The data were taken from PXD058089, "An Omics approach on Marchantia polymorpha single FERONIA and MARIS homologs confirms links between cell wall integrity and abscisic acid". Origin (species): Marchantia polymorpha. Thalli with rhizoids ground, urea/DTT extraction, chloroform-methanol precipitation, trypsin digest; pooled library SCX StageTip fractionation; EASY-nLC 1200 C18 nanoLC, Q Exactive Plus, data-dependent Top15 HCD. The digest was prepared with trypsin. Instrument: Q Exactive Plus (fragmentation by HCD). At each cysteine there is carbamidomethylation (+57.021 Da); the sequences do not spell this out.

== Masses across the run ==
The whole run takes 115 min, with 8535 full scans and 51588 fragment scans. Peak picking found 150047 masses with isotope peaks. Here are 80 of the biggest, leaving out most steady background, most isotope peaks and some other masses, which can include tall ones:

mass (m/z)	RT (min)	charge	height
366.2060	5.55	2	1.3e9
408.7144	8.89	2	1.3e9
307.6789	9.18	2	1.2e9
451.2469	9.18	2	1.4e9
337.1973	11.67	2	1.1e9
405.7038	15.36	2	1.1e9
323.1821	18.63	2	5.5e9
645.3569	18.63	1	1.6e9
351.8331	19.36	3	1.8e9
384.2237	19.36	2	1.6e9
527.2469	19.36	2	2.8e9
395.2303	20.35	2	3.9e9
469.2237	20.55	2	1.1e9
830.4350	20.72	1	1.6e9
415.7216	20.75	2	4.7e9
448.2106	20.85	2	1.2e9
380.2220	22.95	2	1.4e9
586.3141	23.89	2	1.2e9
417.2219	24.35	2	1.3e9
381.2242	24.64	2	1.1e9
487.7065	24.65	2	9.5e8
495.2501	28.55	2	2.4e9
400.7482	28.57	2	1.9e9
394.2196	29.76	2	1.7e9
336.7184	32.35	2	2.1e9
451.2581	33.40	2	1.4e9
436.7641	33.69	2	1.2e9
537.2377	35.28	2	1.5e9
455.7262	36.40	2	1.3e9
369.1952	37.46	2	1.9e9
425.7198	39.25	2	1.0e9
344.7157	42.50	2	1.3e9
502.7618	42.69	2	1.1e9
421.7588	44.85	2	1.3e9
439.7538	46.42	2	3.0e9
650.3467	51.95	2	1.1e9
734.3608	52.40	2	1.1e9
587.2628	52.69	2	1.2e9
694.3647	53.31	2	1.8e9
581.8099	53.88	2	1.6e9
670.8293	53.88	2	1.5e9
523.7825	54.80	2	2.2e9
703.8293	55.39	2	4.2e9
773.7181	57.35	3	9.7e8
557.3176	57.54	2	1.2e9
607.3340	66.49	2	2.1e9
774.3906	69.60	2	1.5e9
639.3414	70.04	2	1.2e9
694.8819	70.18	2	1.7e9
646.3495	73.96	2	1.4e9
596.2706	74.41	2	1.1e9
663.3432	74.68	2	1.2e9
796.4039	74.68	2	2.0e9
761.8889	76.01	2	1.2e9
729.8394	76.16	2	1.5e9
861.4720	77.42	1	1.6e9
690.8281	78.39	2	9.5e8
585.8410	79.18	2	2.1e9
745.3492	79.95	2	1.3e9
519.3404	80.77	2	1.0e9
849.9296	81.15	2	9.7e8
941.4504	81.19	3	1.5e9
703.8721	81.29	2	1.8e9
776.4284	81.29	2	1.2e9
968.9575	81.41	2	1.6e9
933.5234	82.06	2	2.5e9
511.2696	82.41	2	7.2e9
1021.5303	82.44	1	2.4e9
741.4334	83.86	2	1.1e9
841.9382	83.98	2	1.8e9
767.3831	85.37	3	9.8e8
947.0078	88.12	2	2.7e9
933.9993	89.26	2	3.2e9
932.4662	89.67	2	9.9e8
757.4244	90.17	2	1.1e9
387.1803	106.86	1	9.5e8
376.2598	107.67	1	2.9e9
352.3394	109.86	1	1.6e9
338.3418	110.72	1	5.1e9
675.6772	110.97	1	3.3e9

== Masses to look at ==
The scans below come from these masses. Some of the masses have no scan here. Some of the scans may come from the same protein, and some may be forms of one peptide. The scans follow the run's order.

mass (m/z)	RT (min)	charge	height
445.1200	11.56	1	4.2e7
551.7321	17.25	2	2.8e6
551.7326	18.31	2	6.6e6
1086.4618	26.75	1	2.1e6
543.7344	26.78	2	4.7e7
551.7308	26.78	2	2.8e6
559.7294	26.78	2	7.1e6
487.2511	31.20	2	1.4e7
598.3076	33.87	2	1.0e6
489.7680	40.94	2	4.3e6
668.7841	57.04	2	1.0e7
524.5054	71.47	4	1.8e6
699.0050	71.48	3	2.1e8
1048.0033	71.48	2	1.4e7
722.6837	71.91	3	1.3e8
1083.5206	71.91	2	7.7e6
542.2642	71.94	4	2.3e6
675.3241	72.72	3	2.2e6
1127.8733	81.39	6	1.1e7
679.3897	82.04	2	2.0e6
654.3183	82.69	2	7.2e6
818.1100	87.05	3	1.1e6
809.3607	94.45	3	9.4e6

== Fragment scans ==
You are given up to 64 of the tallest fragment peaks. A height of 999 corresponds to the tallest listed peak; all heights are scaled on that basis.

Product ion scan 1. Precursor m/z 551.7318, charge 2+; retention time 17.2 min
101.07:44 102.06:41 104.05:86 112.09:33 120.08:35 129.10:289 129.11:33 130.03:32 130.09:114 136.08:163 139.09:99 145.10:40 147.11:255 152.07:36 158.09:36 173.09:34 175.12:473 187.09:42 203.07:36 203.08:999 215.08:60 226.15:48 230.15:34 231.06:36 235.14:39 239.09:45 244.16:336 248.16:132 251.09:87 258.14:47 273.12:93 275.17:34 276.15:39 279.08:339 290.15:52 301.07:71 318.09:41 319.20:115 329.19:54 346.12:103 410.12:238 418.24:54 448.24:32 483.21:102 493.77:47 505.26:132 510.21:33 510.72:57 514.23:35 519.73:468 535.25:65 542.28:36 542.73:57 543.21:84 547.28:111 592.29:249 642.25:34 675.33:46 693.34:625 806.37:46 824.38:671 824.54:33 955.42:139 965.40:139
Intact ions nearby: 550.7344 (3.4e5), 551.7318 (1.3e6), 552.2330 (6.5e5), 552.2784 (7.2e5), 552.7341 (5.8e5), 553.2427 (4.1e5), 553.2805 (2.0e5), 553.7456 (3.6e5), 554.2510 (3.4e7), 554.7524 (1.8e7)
Labelled peaks:
147.11 → y(1) +K
248.16 → y(2) +T
319.20 → y(3) +A
448.24 → y(4) +E
505.26 → y(5) +G
592.29 → y(6) +S
693.34 → y(7) +T
824.38 → y(8) +M
955.42 → y(9) +M
279.08 → b(2) +M[+15.9949]M
410.12 → b(3) +M
129.10 → y(1)-H2O
130.09 → y(1)-NH3
230.15 → y(2)-H2O
675.33 → y(7)-H2O
806.37 → y(8)-H2O
215.08 → b(2)-CH4SO
346.12 → b(3)-CH4SO
251.09 → a(2)
519.73 → prec-CH4SO 2+
542.73 → prec-H2O 2+
145.10 → internal AT-CO
173.09 → internal AT
102.06 → imm(E)
104.05 → imm(M)
Peptide: M[+15.9949]MMTSGEATK
Certainty: good, 95%
Protein: ADP/ATP translocase (Mp_5g16740, A0AAF6BJ23)

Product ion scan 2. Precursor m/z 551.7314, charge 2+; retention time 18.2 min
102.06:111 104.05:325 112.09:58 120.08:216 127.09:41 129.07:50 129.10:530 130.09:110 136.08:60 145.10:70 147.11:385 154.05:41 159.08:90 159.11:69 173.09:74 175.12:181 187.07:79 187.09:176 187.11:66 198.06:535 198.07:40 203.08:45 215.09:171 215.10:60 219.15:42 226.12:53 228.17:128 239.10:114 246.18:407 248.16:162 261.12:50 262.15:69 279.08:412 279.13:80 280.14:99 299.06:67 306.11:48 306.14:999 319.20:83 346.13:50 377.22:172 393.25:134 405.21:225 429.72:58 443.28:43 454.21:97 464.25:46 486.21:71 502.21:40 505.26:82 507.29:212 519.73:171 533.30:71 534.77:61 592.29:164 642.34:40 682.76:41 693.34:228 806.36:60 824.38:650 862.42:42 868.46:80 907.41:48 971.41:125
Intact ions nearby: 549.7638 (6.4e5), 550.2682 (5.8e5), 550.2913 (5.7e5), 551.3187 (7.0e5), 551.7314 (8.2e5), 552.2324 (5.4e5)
Same precursor as scan 1. A modification may sit on another residue here, which would move the fragments between the two sites. The peaks in common include scan 1's b(2), y(1), y(2), y(3), y(5), y(6), y(7) and y(8).
Labelled peaks:
147.11 → y(1) +K
248.16 → y(2) +T
319.20 → y(3) +A
505.26 → y(5) +GE
592.29 → y(6) +S
693.34 → y(7) +T
824.38 → y(8) +M
971.41 → y(9) +M[+15.9949]
486.21 → y(9) 2+
279.08 → b(2) +MM[+15.9949]
129.10 → y(1)-H2O
130.09 → y(1)-NH3
806.36 → y(8)-H2O
907.41 → y(9)-CH4SO
454.21 → y(9)-CH4SO 2+
215.09 → b(2)-CH4SO
346.13 → b(3)-CH4SO
519.73 → prec-CH4SO 2+
102.06 → imm(E)
104.05 → imm(M)
Peptide: MM[+15.9949]MTSGEATK
Certainty: firm, 98%
Protein: ADP/ATP translocase (Mp_5g16740, A0AAF6BJ23)

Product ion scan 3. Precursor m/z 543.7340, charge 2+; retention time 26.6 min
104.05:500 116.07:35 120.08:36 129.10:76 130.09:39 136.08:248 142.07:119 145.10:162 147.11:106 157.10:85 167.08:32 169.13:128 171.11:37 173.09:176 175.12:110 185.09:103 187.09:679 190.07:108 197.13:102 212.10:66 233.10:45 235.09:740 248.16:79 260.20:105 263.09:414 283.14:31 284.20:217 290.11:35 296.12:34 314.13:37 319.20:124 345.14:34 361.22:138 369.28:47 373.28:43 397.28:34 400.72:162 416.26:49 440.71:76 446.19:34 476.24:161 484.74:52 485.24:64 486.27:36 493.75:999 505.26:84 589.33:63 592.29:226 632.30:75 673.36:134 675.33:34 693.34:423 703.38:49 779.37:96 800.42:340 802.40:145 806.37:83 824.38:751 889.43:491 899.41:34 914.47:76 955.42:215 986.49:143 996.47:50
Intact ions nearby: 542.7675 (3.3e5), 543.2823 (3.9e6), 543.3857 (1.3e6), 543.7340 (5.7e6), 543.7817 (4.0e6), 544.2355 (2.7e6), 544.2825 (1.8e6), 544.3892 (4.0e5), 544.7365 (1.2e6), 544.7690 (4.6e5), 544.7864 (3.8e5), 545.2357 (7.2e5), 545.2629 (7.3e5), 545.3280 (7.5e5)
Against scan 2, this peptide measures about 15.99 Da lighter. The peaks in common include that scan's y(1), y(2), y(3), y(5), y(6), y(7) and y(8). Moved by the same mass: that scan's b(2) to 263.09, y(9) to 955.42.
Labelled peaks:
147.11 → y(1) +K
248.16 → y(2) +T
319.20 → y(3) +A
505.26 → y(5) +GE
592.29 → y(6) +S
693.34 → y(7) +T
824.38 → y(8) +M
955.42 → y(9) +M
263.09 → b(2) +MM
129.10 → y(1)-H2O
130.09 → y(1)-NH3
675.33 → y(7)-H2O
806.37 → y(8)-H2O
235.09 → a(2)
345.14 → internal SGEA
104.05 → imm(M)
Peptide: MMMTSGEATK
Certainty: firm, 99%
Protein: ADP/ATP translocase (Mp_5g16740, A0AAF6BJ23)
Likely interfering peptide: VPSEQEQLR [z=2] - y(1) 175.12, b(2) 197.13, y(3) 416.26, y(5) 673.36, y(6) 802.40, y(7) 889.43, y(8) 986.49

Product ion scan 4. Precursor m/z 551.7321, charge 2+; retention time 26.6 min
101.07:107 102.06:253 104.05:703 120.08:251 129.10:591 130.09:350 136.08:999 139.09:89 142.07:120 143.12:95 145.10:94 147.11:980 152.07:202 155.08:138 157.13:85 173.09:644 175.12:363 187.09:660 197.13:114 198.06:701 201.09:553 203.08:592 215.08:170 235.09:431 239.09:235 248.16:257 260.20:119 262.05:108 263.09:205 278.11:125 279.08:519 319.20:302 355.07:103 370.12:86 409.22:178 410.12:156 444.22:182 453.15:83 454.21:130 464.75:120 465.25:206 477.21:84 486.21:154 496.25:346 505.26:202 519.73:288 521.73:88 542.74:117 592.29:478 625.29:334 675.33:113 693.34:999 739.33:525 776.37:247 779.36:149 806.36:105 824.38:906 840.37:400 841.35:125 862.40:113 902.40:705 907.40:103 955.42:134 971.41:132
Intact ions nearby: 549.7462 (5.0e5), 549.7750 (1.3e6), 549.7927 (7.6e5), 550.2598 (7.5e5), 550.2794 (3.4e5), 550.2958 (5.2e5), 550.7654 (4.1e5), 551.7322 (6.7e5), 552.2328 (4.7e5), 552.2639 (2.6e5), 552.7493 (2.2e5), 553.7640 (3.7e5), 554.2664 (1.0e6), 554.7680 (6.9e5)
The same precursor as scan 1, but 9 min later. A modification may sit on another residue here, which would move the fragments between the two sites. Shared peaks include scan 1's b(3), y(1), y(2), y(3), y(5), y(6), y(7) and y(8).
Labelled peaks:
147.11 → y(1) +K
248.16 → y(2) +T
319.20 → y(3) +A
505.26 → y(5) +GE
592.29 → y(6) +S
693.34 → y(7) +T
824.38 → y(8) +M
971.41 → y(9) +M[+15.9949]
486.21 → y(9) 2+
279.08 → b(2) +MM[+15.9949]
410.12 → b(3) +M
129.10 → y(1)-H2O
130.09 → y(1)-NH3
675.33 → y(7)-H2O
806.36 → y(8)-H2O
454.21 → y(9)-CH4SO 2+
477.21 → y(9)-H2O 2+
215.08 → b(2)-CH4SO
519.73 → prec-CH4SO 2+
102.06 → imm(E)
104.05 → imm(M)
Peptide: MM[+15.9949]MTSGEATK
Certainty: good, 85%
Other possibilities: M[+15.9949]MMTSGEATK [speculative, 5%]
Localization is not certain.
Protein: ADP/ATP translocase (Mp_5g16740, A0AAF6BJ23)

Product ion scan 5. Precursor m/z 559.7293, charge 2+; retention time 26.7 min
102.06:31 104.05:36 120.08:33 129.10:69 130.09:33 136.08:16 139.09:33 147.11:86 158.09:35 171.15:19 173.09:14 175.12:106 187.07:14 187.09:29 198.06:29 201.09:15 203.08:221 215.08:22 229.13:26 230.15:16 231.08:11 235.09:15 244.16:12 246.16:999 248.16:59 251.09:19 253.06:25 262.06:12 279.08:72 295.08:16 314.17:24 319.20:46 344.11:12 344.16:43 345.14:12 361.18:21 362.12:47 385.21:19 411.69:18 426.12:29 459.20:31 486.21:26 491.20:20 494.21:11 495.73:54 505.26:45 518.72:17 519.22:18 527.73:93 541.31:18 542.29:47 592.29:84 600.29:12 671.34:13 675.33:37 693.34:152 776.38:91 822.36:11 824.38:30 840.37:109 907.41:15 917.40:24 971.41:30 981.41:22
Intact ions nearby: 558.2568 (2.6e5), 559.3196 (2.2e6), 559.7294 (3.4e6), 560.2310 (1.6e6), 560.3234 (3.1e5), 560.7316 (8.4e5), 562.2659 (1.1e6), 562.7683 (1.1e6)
Against scan 4, the neutral mass is about 15.99 Da heavier. The peaks in common include scan 4's b(2), y(1), y(2), y(3), y(5), y(6) and y(7). Shifted by that mass, divided by the ion's charge: scan 4's b(3) to 426.12, y(8) to 840.37, y(9) 2+ to 494.21.
Labelled peaks:
147.11 → y(1) +K
248.16 → y(2) +T
319.20 → y(3) +A
505.26 → y(5) +GE
592.29 → y(6) +S
693.34 → y(7) +T
840.37 → y(8) +M[+15.9949]
494.21 → y(9) 2+ +M[+15.9949]
279.08 → b(2) +MM[+15.9949]
426.12 → b(3) +M[+15.9949]
129.10 → y(1)-H2O
130.09 → y(1)-NH3
230.15 → y(2)-H2O
675.33 → y(7)-H2O
776.38 → y(8)-CH4SO
822.36 → y(8)-H2O
411.69 → y(8)-H2O 2+
215.08 → b(2)-CH4SO
362.12 → b(3)-CH4SO
251.09 → a(2)
527.73 → prec-CH4SO 2+
102.06 → imm(E)
104.05 → imm(M)
Peptide: MM[+15.9949]M[+15.9949]TSGEATK
Certainty: fair, 65%
Other possibilities: M[+15.9949]MM[+15.9949]TSGEATK [speculative, 30%]
Localization is not certain.
Protein: ADP/ATP translocase (Mp_5g16740, A0AAF6BJ23)

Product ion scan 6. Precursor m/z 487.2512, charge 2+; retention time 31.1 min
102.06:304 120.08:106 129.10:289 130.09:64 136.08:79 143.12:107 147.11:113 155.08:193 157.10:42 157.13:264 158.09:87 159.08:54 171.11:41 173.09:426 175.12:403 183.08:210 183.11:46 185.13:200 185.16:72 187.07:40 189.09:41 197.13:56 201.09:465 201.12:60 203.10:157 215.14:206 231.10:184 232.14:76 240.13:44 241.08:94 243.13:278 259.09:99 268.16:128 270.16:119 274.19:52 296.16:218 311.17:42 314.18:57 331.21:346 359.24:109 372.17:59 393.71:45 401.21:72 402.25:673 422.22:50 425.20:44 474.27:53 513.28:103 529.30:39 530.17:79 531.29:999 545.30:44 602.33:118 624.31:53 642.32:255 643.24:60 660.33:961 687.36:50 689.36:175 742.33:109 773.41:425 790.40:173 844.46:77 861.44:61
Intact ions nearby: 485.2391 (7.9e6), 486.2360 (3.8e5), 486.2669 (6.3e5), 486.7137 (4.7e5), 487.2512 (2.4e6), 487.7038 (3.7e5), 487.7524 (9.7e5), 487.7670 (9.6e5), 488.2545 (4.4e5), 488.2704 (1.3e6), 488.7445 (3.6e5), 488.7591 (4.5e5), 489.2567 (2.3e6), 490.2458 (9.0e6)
Labelled peaks:
175.12 → y(1) +R
274.19 → y(2) +V
331.21 → y(3) +G
402.25 → y(4) +A
531.29 → y(5) +E
660.33 → y(6) +E
773.41 → y(7) +L
844.46 → y(8) +A
201.09 → b(2) +EA
158.09 → y(1)-NH3
513.28 → y(5)-H2O
642.32 → y(6)-H2O
183.08 → b(2)-H2O
296.16 → b(3)-H2O
425.20 → b(4)-H2O
102.06 → a(1)
173.09 → a(2)
129.10 → internal GV-CO
157.10 → internal GV
157.13 → internal AL-CO
185.13 → internal AL
215.14 → internal LE-CO
231.10 → internal EE-CO
241.08 → internal EE-H2O
243.13 → internal LE
259.09 → internal EE
372.17 → internal LEE
Peptide: EALEEAGVR
Certainty: firm, 99%
Protein: Nudix hydrolase domain-containing protein (AXG93_2841s1120, A0A176WR17)

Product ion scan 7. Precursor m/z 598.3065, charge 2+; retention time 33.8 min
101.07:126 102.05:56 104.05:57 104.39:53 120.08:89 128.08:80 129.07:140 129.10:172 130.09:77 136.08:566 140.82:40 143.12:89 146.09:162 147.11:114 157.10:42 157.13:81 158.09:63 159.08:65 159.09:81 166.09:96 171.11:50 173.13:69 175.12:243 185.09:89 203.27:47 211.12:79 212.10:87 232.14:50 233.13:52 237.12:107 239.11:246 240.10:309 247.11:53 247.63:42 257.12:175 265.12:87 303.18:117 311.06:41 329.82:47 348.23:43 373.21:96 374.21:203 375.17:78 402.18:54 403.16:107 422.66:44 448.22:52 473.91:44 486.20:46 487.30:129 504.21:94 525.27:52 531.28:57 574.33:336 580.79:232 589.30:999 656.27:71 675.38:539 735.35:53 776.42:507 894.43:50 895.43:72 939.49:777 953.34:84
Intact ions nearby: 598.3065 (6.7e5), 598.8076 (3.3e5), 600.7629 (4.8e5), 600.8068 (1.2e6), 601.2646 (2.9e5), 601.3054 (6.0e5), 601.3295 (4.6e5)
Labelled peaks:
175.12 → y(1) +R
303.18 → y(2) +Q
374.21 → y(3) +A
487.30 → y(4) +L
574.33 → y(5) +S
675.38 → y(6) +T
776.42 → y(7) +T
939.49 → y(8) +Y
257.12 → b(2) +QQ
158.09 → y(1)-NH3
525.27 → y(9)-H2O 2+
239.11 → b(2)-H2O
240.10 → b(2)-NH3
402.18 → b(3)-H2O
403.16 → b(3)-NH3
504.21 → b(4)-NH3
101.07 → a(1)
589.30 → prec-H2O 2+
237.12 → internal YT-CO
265.12 → internal YT
373.21 → internal TSLA
136.08 → imm(Y)
Peptide: QQYTTSLAQR
Certainty: firm, 99%
Protein: ADP/ATP translocase (Mp_5g16740, A0AAF6BJ23)

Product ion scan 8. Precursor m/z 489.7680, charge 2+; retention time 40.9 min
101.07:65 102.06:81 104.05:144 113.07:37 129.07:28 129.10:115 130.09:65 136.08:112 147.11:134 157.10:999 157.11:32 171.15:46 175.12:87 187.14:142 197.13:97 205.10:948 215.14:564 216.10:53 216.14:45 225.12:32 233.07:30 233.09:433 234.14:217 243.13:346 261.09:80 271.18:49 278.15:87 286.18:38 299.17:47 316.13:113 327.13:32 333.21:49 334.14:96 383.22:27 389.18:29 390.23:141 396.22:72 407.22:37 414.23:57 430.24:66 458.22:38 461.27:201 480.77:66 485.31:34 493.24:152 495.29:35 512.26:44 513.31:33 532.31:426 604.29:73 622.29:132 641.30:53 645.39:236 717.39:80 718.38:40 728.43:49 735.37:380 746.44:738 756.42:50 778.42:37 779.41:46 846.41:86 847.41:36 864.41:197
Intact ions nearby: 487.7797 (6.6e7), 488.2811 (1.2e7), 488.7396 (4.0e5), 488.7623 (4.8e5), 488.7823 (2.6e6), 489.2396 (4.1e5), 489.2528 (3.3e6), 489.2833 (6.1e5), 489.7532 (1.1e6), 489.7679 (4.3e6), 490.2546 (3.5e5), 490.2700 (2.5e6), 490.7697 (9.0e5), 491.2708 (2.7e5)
Labelled peaks:
147.11 → y(1) +K
234.14 → y(2) +S
333.21 → y(3) +V
390.23 → y(4) +G
461.27 → y(5) +A
532.31 → y(6) +A
645.39 → y(7) +L
746.44 → y(8) +T
233.09 → b(2) +TM
334.14 → b(3) +T
129.10 → y(1)-H2O
130.09 → y(1)-NH3
216.14 → y(2)-H2O
728.43 → y(8)-H2O
430.24 → y(9)-H2O 2+
316.13 → b(3)-H2O
205.10 → a(2)
101.07 → internal AG-CO
129.07 → internal AG
157.10 → internal GV
187.14 → internal TL-CO
197.13 → internal TL-H2O
215.14 → internal TL
286.18 → internal TLA
299.17 → internal AAGV
104.05 → imm(M)
Peptide: TMTLAAGVSK
Certainty: firm, 99%
Protein: Aspartate aminotransferase (Mp_1g17920, A0AAF6ARD4)

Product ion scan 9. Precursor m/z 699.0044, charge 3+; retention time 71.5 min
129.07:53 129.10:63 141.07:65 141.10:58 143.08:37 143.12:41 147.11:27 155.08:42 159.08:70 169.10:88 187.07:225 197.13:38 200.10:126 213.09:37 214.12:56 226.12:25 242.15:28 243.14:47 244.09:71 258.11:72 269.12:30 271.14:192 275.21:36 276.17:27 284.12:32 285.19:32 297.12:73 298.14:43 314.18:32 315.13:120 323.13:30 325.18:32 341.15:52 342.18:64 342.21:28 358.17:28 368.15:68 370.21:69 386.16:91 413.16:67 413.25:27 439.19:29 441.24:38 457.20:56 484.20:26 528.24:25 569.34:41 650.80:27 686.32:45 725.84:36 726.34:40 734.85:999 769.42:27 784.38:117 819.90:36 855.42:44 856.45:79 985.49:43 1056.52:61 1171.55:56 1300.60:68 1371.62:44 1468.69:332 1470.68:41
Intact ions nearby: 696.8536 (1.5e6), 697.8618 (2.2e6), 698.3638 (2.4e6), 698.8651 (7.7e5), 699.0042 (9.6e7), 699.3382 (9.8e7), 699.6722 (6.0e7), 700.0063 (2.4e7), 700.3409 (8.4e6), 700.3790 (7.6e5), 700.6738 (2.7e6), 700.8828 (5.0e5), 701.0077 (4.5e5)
Labelled peaks:
147.11 → y(1) +K
275.21 → y(2) +K
569.34 → y(4) +FF
769.42 → y(6) +AE
856.45 → y(7) +S
985.49 → y(8) +E
1056.52 → y(9) +A
1171.55 → y(10) +D
1300.60 → y(11) +E
650.80 → y(11) 2+
1371.62 → y(12) +A
686.32 → y(12) 2+
1468.69 → y(13) +P
734.85 → y(13) 2+
784.38 → y(14) 2+ +V
819.90 → y(15) 2+ +A
855.42 → y(16) 2+ +A
187.07 → b(2) +AD
258.11 → b(3) +A
315.13 → b(4) +G
386.16 → b(5) +A
457.20 → b(6) +A
528.24 → b(7) +A
129.10 → y(1)-H2O
725.84 → y(13)-H2O 2+
726.34 → y(13)-NH3 2+
297.12 → b(4)-H2O
368.15 → b(5)-H2O
439.19 → b(6)-H2O
159.08 → a(2)
358.17 → a(5)
129.07 → internal AG
141.10 → internal PA-CO
143.08 → internal AA
169.10 → internal PA
197.13 → internal VP
200.10 → internal AGA
214.12 → internal AAA
242.15 → internal AAV
244.09 → internal DAG
271.14 → internal AGAA
276.17 → internal FK
298.14 → internal PAE
413.16 → internal PAED
484.20 → internal PAEDA
Peptide: ADAGAAAVPAEDAESAEFFKK
Certainty: firm, 99%
Protein: ATP synthase F1 complex delta/epsilon subunit N-terminal domain-containing protein (Mp_7g19560, A0AAF6C1H2)

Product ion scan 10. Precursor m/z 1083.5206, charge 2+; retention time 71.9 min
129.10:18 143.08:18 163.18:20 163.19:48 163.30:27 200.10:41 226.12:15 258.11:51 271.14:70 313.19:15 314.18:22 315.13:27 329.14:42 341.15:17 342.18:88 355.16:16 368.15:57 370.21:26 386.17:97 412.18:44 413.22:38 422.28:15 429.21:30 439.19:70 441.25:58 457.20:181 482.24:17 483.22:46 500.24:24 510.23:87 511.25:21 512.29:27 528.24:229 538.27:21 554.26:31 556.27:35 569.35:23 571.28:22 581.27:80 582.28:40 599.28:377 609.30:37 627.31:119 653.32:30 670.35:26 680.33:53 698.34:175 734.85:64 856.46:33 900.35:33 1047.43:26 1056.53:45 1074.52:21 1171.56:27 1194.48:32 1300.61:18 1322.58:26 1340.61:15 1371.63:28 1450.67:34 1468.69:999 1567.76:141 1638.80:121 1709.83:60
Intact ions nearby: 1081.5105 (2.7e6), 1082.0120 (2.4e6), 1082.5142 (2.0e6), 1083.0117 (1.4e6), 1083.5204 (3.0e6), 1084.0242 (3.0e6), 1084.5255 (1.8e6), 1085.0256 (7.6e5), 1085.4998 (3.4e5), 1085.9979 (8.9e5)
Against scan 9, the neutral mass is about 71.04 Da heavier. Recurring here: scan 9's y(4), y(7), y(9), y(10), y(11), y(12), y(13) and y(13) 2+. Shifted by that mass: that scan's b(2) to 258.11 (b(3) here), b(3) to 329.14 (b(4) here), b(4) to 386.17 (b(5) here), b(5) to 457.20 (b(6) here), b(6) to 528.24 (b(7) here).
Labelled peaks:
422.28 → y(3) +FKK
569.35 → y(4) +F
856.46 → y(7) +SAE
1056.53 → y(9) +AE
1171.56 → y(10) +D
1300.61 → y(11) +E
1371.63 → y(12) +A
1468.69 → y(13) +P
734.85 → y(13) 2+
1567.76 → y(14) +V
1638.80 → y(15) +A
1709.83 → y(16) +A
143.08 → b(2) +AA
258.11 → b(3) +D
329.14 → b(4) +A
386.17 → b(5) +G
457.20 → b(6) +A
528.24 → b(7) +A
599.28 → b(8) +A
698.34 → b(9) +V
129.10 → y(1)-H2O
368.15 → b(5)-H2O
439.19 → b(6)-H2O
510.23 → b(7)-H2O
581.27 → b(8)-H2O
680.33 → b(9)-H2O
429.21 → a(6)
500.24 → a(7)
571.28 → a(8)
670.35 → a(9)
1074.52 → prec-H2O 2+
200.10 → internal AGA
271.14 → internal AGAA
313.19 → internal AAAV
315.13 → internal ADAG
Peptide: AADAGAAAVPAEDAESAEFFKK
Certainty: firm, 99%
Protein: ATP synthase F1 complex delta/epsilon subunit N-terminal domain-containing protein (Mp_7g19560, A0AAF6C1H2)

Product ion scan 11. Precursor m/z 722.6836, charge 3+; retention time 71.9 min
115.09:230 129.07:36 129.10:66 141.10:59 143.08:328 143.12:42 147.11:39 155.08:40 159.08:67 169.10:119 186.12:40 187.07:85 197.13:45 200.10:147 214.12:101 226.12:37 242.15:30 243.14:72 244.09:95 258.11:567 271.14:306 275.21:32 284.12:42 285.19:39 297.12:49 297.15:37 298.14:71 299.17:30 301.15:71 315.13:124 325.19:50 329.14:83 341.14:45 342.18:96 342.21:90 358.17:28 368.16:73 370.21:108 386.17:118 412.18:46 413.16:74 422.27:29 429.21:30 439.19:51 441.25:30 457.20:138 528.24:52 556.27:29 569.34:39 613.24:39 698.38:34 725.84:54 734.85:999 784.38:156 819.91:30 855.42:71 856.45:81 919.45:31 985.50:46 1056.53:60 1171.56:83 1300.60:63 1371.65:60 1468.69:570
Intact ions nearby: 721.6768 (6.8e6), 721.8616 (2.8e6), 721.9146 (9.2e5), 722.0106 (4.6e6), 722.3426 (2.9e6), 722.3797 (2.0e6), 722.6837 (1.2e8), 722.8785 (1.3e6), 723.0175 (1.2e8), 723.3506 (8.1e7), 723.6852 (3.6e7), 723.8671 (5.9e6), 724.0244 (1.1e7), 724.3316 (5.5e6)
The same neutral mass as scan 10, at another charge and at about the same time. The peaks in common include scan 10's y(4), y(7), y(9), y(10), y(11), y(12), y(13) and y(13) 2+.
Labelled peaks:
147.11 → y(1) +K
275.21 → y(2) +K
422.27 → y(3) +F
569.34 → y(4) +F
698.38 → y(5) +E
856.45 → y(7) +SA
985.50 → y(8) +E
1056.53 → y(9) +A
1171.56 → y(10) +D
1300.60 → y(11) +E
1371.65 → y(12) +A
1468.69 → y(13) +P
734.85 → y(13) 2+
784.38 → y(14) 2+ +V
819.91 → y(15) 2+ +A
855.42 → y(16) 2+ +A
919.45 → y(18) 2+ +GA
143.08 → b(2) +AA
258.11 → b(3) +D
329.14 → b(4) +A
386.17 → b(5) +G
457.20 → b(6) +A
528.24 → b(7) +A
129.10 → y(1)-H2O
725.84 → y(13)-H2O 2+
368.16 → b(5)-H2O
439.19 → b(6)-H2O
115.09 → a(2)
301.15 → a(4)
358.17 → a(5)
429.21 → a(6)
129.07 → internal AG
141.10 → internal PA-CO
159.08 → internal SA
169.10 → internal PA
187.07 → internal AD
197.13 → internal VP
200.10 → internal AGA
214.12 → internal AAA
242.15 → internal AAV
244.09 → internal DAG
271.14 → internal AGAA
298.14 → internal PAE
315.13 → internal ADAG
413.16 → internal PAED
613.24 → internal PAEDAE
Peptide: AADAGAAAVPAEDAESAEFFKK
Certainty: firm, 99%
Protein: ATP synthase F1 complex delta/epsilon subunit N-terminal domain-containing protein (Mp_7g19560, A0AAF6C1H2)

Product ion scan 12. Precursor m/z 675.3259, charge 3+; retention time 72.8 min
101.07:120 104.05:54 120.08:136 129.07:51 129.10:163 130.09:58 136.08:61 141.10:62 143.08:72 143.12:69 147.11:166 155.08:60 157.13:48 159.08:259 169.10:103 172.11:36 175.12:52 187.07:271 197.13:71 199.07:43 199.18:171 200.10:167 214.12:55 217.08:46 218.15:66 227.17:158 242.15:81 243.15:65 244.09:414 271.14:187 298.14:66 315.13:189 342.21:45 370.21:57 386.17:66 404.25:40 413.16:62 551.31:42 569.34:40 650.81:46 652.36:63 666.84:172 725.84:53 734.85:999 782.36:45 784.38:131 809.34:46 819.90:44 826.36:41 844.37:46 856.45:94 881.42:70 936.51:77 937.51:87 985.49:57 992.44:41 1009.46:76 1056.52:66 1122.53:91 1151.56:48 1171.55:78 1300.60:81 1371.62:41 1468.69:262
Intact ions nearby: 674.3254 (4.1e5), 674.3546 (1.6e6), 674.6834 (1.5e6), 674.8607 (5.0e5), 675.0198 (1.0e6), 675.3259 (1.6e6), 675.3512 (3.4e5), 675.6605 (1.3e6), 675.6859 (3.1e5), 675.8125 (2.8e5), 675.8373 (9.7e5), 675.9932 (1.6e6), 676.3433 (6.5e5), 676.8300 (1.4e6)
Against scan 9, this peptide measures about 71.04 Da lighter. Recurring here: scan 9's y(10), y(11), y(11) 2+, y(12), y(13), y(13) 2+, y(14) 2+ and y(15) 2+. Shifted by that mass: scan 9's b(3) to 187.07 (b(2) here), b(4) to 244.09 (b(3) here), b(5) to 315.13 (b(4) here), b(6) to 386.17 (b(5) here).
Labelled peaks:
147.11 → y(1) +K
569.34 → y(4) +FFK
856.45 → y(7) +SAE
985.49 → y(8) +E
1056.52 → y(9) +A
1171.55 → y(10) +D
1300.60 → y(11) +E
650.81 → y(11) 2+
1371.62 → y(12) +A
1468.69 → y(13) +P
734.85 → y(13) 2+
784.38 → y(14) 2+ +V
819.90 → y(15) 2+ +A
187.07 → b(2) +DA
244.09 → b(3) +G
315.13 → b(4) +A
386.17 → b(5) +A
129.10 → y(1)-H2O
130.09 → y(1)-NH3
725.84 → y(13)-H2O 2+
159.08 → a(2)
101.07 → internal AG-CO
129.07 → internal AG
141.10 → internal PA-CO
143.08 → internal AA
169.10 → internal PA
197.13 → internal VP
199.07 → internal ES-H2O
200.10 → internal AGA
214.12 → internal AAA
217.08 → internal ES
242.15 → internal AAV
271.14 → internal AGAA
298.14 → internal PAE
413.16 → internal PAED
120.08 → imm(F)
Peptide: DAGAAAVPAEDAESAEFFKK
Certainty: firm, 99%
Protein: ATP synthase F1 complex delta/epsilon subunit N-terminal domain-containing protein (Mp_7g19560, A0AAF6C1H2)

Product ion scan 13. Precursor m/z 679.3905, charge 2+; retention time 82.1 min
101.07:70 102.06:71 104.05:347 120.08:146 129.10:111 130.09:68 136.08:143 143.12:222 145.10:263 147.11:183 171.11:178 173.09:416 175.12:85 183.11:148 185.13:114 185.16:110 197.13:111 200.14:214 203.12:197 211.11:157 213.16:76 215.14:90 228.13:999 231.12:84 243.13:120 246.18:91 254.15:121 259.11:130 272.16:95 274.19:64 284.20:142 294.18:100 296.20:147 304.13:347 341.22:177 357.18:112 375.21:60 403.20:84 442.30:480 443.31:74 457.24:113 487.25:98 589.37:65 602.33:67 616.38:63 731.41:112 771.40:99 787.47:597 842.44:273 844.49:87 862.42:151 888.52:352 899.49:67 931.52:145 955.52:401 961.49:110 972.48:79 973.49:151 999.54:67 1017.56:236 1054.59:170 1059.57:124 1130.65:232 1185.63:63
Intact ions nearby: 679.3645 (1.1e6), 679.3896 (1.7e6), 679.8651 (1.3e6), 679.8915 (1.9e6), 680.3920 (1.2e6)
Labelled peaks:
147.11 → y(1) +K
246.18 → y(2) +V
442.30 → y(4) +PV
589.37 → y(5) +F
787.47 → y(7) +PT
888.52 → y(8) +T
1017.56 → y(9) +E
1130.65 → y(10) +L
228.13 → b(2) +IN
341.22 → b(3) +L
129.10 → y(1)-H2O
130.09 → y(1)-NH3
999.54 → y(9)-H2O
211.11 → b(2)-NH3
200.14 → a(2)
296.20 → internal PVV
357.18 → internal NLE
102.06 → imm(E)
120.08 → imm(F)
Peptide: INLETPTFPVVK
Certainty: firm, 99%
Protein: UDP-glucuronate decarboxylase (Mp_5g19150, A0AAF6BJZ1)

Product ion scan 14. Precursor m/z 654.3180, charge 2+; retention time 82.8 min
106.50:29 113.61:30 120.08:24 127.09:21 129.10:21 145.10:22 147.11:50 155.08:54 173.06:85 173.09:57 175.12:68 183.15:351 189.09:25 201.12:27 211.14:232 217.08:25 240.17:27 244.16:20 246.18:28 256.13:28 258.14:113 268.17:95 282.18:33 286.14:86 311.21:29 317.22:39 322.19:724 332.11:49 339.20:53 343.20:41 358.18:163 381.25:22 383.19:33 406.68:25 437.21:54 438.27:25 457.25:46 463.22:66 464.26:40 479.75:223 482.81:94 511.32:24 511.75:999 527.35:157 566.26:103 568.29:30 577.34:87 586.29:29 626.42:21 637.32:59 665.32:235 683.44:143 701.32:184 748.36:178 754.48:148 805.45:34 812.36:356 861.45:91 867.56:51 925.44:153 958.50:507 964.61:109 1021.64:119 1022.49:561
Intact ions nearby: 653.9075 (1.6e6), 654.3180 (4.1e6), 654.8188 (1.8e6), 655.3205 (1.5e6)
Labelled peaks:
175.12 → y(1) +R
322.19 → y(2) +F
437.21 → y(3) +D
566.26 → y(4) +E
665.32 → y(5) +V
812.36 → y(6) +M[+15.9949]
406.68 → y(6) 2+
925.44 → y(7) +L
463.22 → y(7) 2+
1022.49 → y(8) +P
511.75 → y(8) 2+
568.29 → y(9) 2+ +L
173.06 → b(2) +DG
286.14 → b(3) +L
383.19 → b(4) +P
748.36 → y(6)-CH4SO
861.45 → y(7)-CH4SO
958.50 → y(8)-CH4SO
479.75 → y(8)-CH4SO 2+
258.14 → a(3)
183.15 → internal LP-CO
211.14 → internal LP
268.17 → internal GLP
358.18 → internal PLM[+15.9949]
381.25 → internal GLPL
457.25 → internal PLM[+15.9949]V
586.29 → internal PLM[+15.9949]VE
701.32 → internal PLM[+15.9949]VED
120.08 → imm(F)
Peptide: DGLPLM[+15.9949]VEDFR
Certainty: firm, 99%
Protein: UDP-glucuronate decarboxylase (Mp_5g19150, A0AAF6BJZ1)
Likely interfering peptide: ATIGPLAGVPIAVK [z=2] - y(1) 147.11, b(2) 173.09, y(2) 246.18, y(3) 317.22, b(4) 343.20, y(5) 527.35, y(6) 626.42, y(7) 683.44, y(8) 754.48, y(9) 867.56, y(10) 964.61, y(11) 1021.64

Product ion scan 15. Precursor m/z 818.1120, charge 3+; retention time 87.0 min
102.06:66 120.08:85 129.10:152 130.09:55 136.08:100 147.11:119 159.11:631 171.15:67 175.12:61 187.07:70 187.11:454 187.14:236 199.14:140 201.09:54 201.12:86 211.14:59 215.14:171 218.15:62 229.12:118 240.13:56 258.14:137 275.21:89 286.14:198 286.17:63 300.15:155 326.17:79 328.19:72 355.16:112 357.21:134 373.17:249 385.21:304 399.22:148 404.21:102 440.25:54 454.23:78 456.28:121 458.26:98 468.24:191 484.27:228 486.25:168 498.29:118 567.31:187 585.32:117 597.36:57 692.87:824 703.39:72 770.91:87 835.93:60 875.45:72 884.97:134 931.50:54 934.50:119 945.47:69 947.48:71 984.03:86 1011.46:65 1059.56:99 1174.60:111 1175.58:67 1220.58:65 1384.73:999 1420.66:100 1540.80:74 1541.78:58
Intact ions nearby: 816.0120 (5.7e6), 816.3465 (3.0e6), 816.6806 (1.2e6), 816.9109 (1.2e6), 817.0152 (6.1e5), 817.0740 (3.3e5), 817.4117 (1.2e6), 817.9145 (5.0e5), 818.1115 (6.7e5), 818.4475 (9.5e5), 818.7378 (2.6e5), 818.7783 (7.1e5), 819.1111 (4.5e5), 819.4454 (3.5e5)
Labelled peaks:
147.11 → y(1) +K
275.21 → y(2) +K
703.39 → y(6)
931.50 → y(8) +ID
1059.56 → y(9) +Q
1174.60 → y(10) +D
1384.73 → y(12) +PL
692.87 → y(12) 2+
1540.80 → y(14) +GV
770.91 → y(14) 2+
884.97 → y(16) 2+ +VE
934.50 → y(17) 2+ +V
984.03 → y(18) 2+ +V
187.11 → b(2) +SV
258.14 → b(3) +A
373.17 → b(4) +D
486.25 → b(5) +L
585.32 → b(6) +V
129.10 → y(1)-H2O
130.09 → y(1)-NH3
240.13 → b(3)-H2O
355.16 → b(4)-H2O
468.24 → b(5)-H2O
567.31 → b(6)-H2O
159.11 → a(2)
458.26 → a(5)
171.15 → internal VV-CO
187.07 → internal AD
199.14 → internal VV
201.09 → internal AE
201.12 → internal DL-CO
211.14 → internal PL
229.12 → internal DL
286.14 → internal VAD
300.15 → internal ADL
326.17 → internal PLD
328.19 → internal DLV
357.21 → internal EVK
385.21 → internal VVEG
399.22 → internal VADL
454.23 → internal PLDQ
102.06 → imm(E)
Peptide: SVADLVVVEGVPLDQIDAEEVKK
Certainty: firm, 99%
Protein: ATP synthase F1 complex delta/epsilon subunit N-terminal domain-containing protein (Mp_7g19560, A0AAF6C1H2)

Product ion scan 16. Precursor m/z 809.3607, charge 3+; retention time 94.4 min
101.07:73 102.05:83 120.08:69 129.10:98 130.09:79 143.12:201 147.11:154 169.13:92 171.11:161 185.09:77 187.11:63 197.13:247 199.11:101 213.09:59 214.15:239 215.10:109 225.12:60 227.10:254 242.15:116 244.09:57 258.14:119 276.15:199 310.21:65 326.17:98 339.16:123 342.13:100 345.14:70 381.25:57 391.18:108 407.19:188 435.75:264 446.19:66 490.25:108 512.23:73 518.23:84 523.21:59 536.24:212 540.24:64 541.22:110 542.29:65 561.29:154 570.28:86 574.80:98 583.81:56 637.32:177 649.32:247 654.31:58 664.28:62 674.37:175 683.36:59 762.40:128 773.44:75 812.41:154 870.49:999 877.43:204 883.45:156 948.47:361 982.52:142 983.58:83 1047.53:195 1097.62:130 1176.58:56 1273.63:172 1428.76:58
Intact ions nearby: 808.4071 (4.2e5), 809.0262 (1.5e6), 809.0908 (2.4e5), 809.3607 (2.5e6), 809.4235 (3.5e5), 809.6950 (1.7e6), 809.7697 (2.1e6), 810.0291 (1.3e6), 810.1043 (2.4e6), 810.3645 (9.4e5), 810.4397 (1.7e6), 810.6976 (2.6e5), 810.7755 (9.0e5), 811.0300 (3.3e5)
Labelled peaks: no ion series assigned
Peptide: not identified

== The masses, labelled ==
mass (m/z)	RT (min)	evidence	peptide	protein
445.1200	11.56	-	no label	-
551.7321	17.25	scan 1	M[+15.9949]MMTSGEATK	ADP/ATP translocase (A0AAF6BJ23)
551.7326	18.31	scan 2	MM[+15.9949]MTSGEATK	ADP/ATP translocase (A0AAF6BJ23)
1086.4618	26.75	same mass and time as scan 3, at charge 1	MMMTSGEATK	ADP/ATP translocase (A0AAF6BJ23)
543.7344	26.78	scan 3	MMMTSGEATK	ADP/ATP translocase (A0AAF6BJ23)
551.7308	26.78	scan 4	MM[+15.9949]MTSGEATK (site uncertain)	ADP/ATP translocase (A0AAF6BJ23)
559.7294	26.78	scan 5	MM[+15.9949]M[+15.9949]TSGEATK (site uncertain)	ADP/ATP translocase (A0AAF6BJ23)
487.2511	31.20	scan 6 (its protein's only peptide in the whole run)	EALEEAGVR	Nudix hydrolase domain-containing protein (A0A176WR17) (rests on one peptide)
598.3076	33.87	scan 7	QQYTTSLAQR	ADP/ATP translocase (A0AAF6BJ23)
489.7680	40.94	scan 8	TMTLAAGVSK	Aspartate aminotransferase (A0AAF6ARD4)
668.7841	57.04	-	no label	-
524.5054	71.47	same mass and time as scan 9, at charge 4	ADAGAAAVPAEDAESAEFFKK	ATP synthase F1 complex delta/epsilon subunit N-terminal domain-containing protein (A0AAF6C1H2)
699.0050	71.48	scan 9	ADAGAAAVPAEDAESAEFFKK	ATP synthase F1 complex delta/epsilon subunit N-terminal domain-containing protein (A0AAF6C1H2)
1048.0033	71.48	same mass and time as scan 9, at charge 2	ADAGAAAVPAEDAESAEFFKK	ATP synthase F1 complex delta/epsilon subunit N-terminal domain-containing protein (A0AAF6C1H2)
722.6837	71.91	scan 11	AADAGAAAVPAEDAESAEFFKK	ATP synthase F1 complex delta/epsilon subunit N-terminal domain-containing protein (A0AAF6C1H2)
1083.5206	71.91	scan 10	AADAGAAAVPAEDAESAEFFKK	ATP synthase F1 complex delta/epsilon subunit N-terminal domain-containing protein (A0AAF6C1H2)
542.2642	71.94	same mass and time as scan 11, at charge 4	AADAGAAAVPAEDAESAEFFKK	ATP synthase F1 complex delta/epsilon subunit N-terminal domain-containing protein (A0AAF6C1H2)
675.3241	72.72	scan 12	DAGAAAVPAEDAESAEFFKK	ATP synthase F1 complex delta/epsilon subunit N-terminal domain-containing protein (A0AAF6C1H2)
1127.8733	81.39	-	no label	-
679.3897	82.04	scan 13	INLETPTFPVVK	UDP-glucuronate decarboxylase (A0AAF6BJZ1)
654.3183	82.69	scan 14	DGLPLM[+15.9949]VEDFR	UDP-glucuronate decarboxylase (A0AAF6BJZ1)
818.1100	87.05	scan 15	SVADLVVVEGVPLDQIDAEEVKK	ATP synthase F1 complex delta/epsilon subunit N-terminal domain-containing protein (A0AAF6C1H2)
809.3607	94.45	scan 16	no label	-

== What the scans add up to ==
- Scans 1, 2, 3, 4, 5 and 7: 2 peptides of ADP/ATP translocase (Mp_5g16740, A0AAF6BJ23). These scans cover residues 4-13 and 321-330 of its 388 residues.
- Scans 9, 10, 11, 12 and 15: 4 peptides of ATP synthase F1 complex delta/epsilon subunit N-terminal domain-containing protein (Mp_7g19560, A0AAF6C1H2). These scans cover residues 26-47 and 149-171 of its 208 residues.
- Scans 13 and 14: 2 peptides of UDP-glucuronate decarboxylase (Mp_5g19150, A0AAF6BJZ1). These scans cover residues 88-99 and 413-423 of its 436 residues.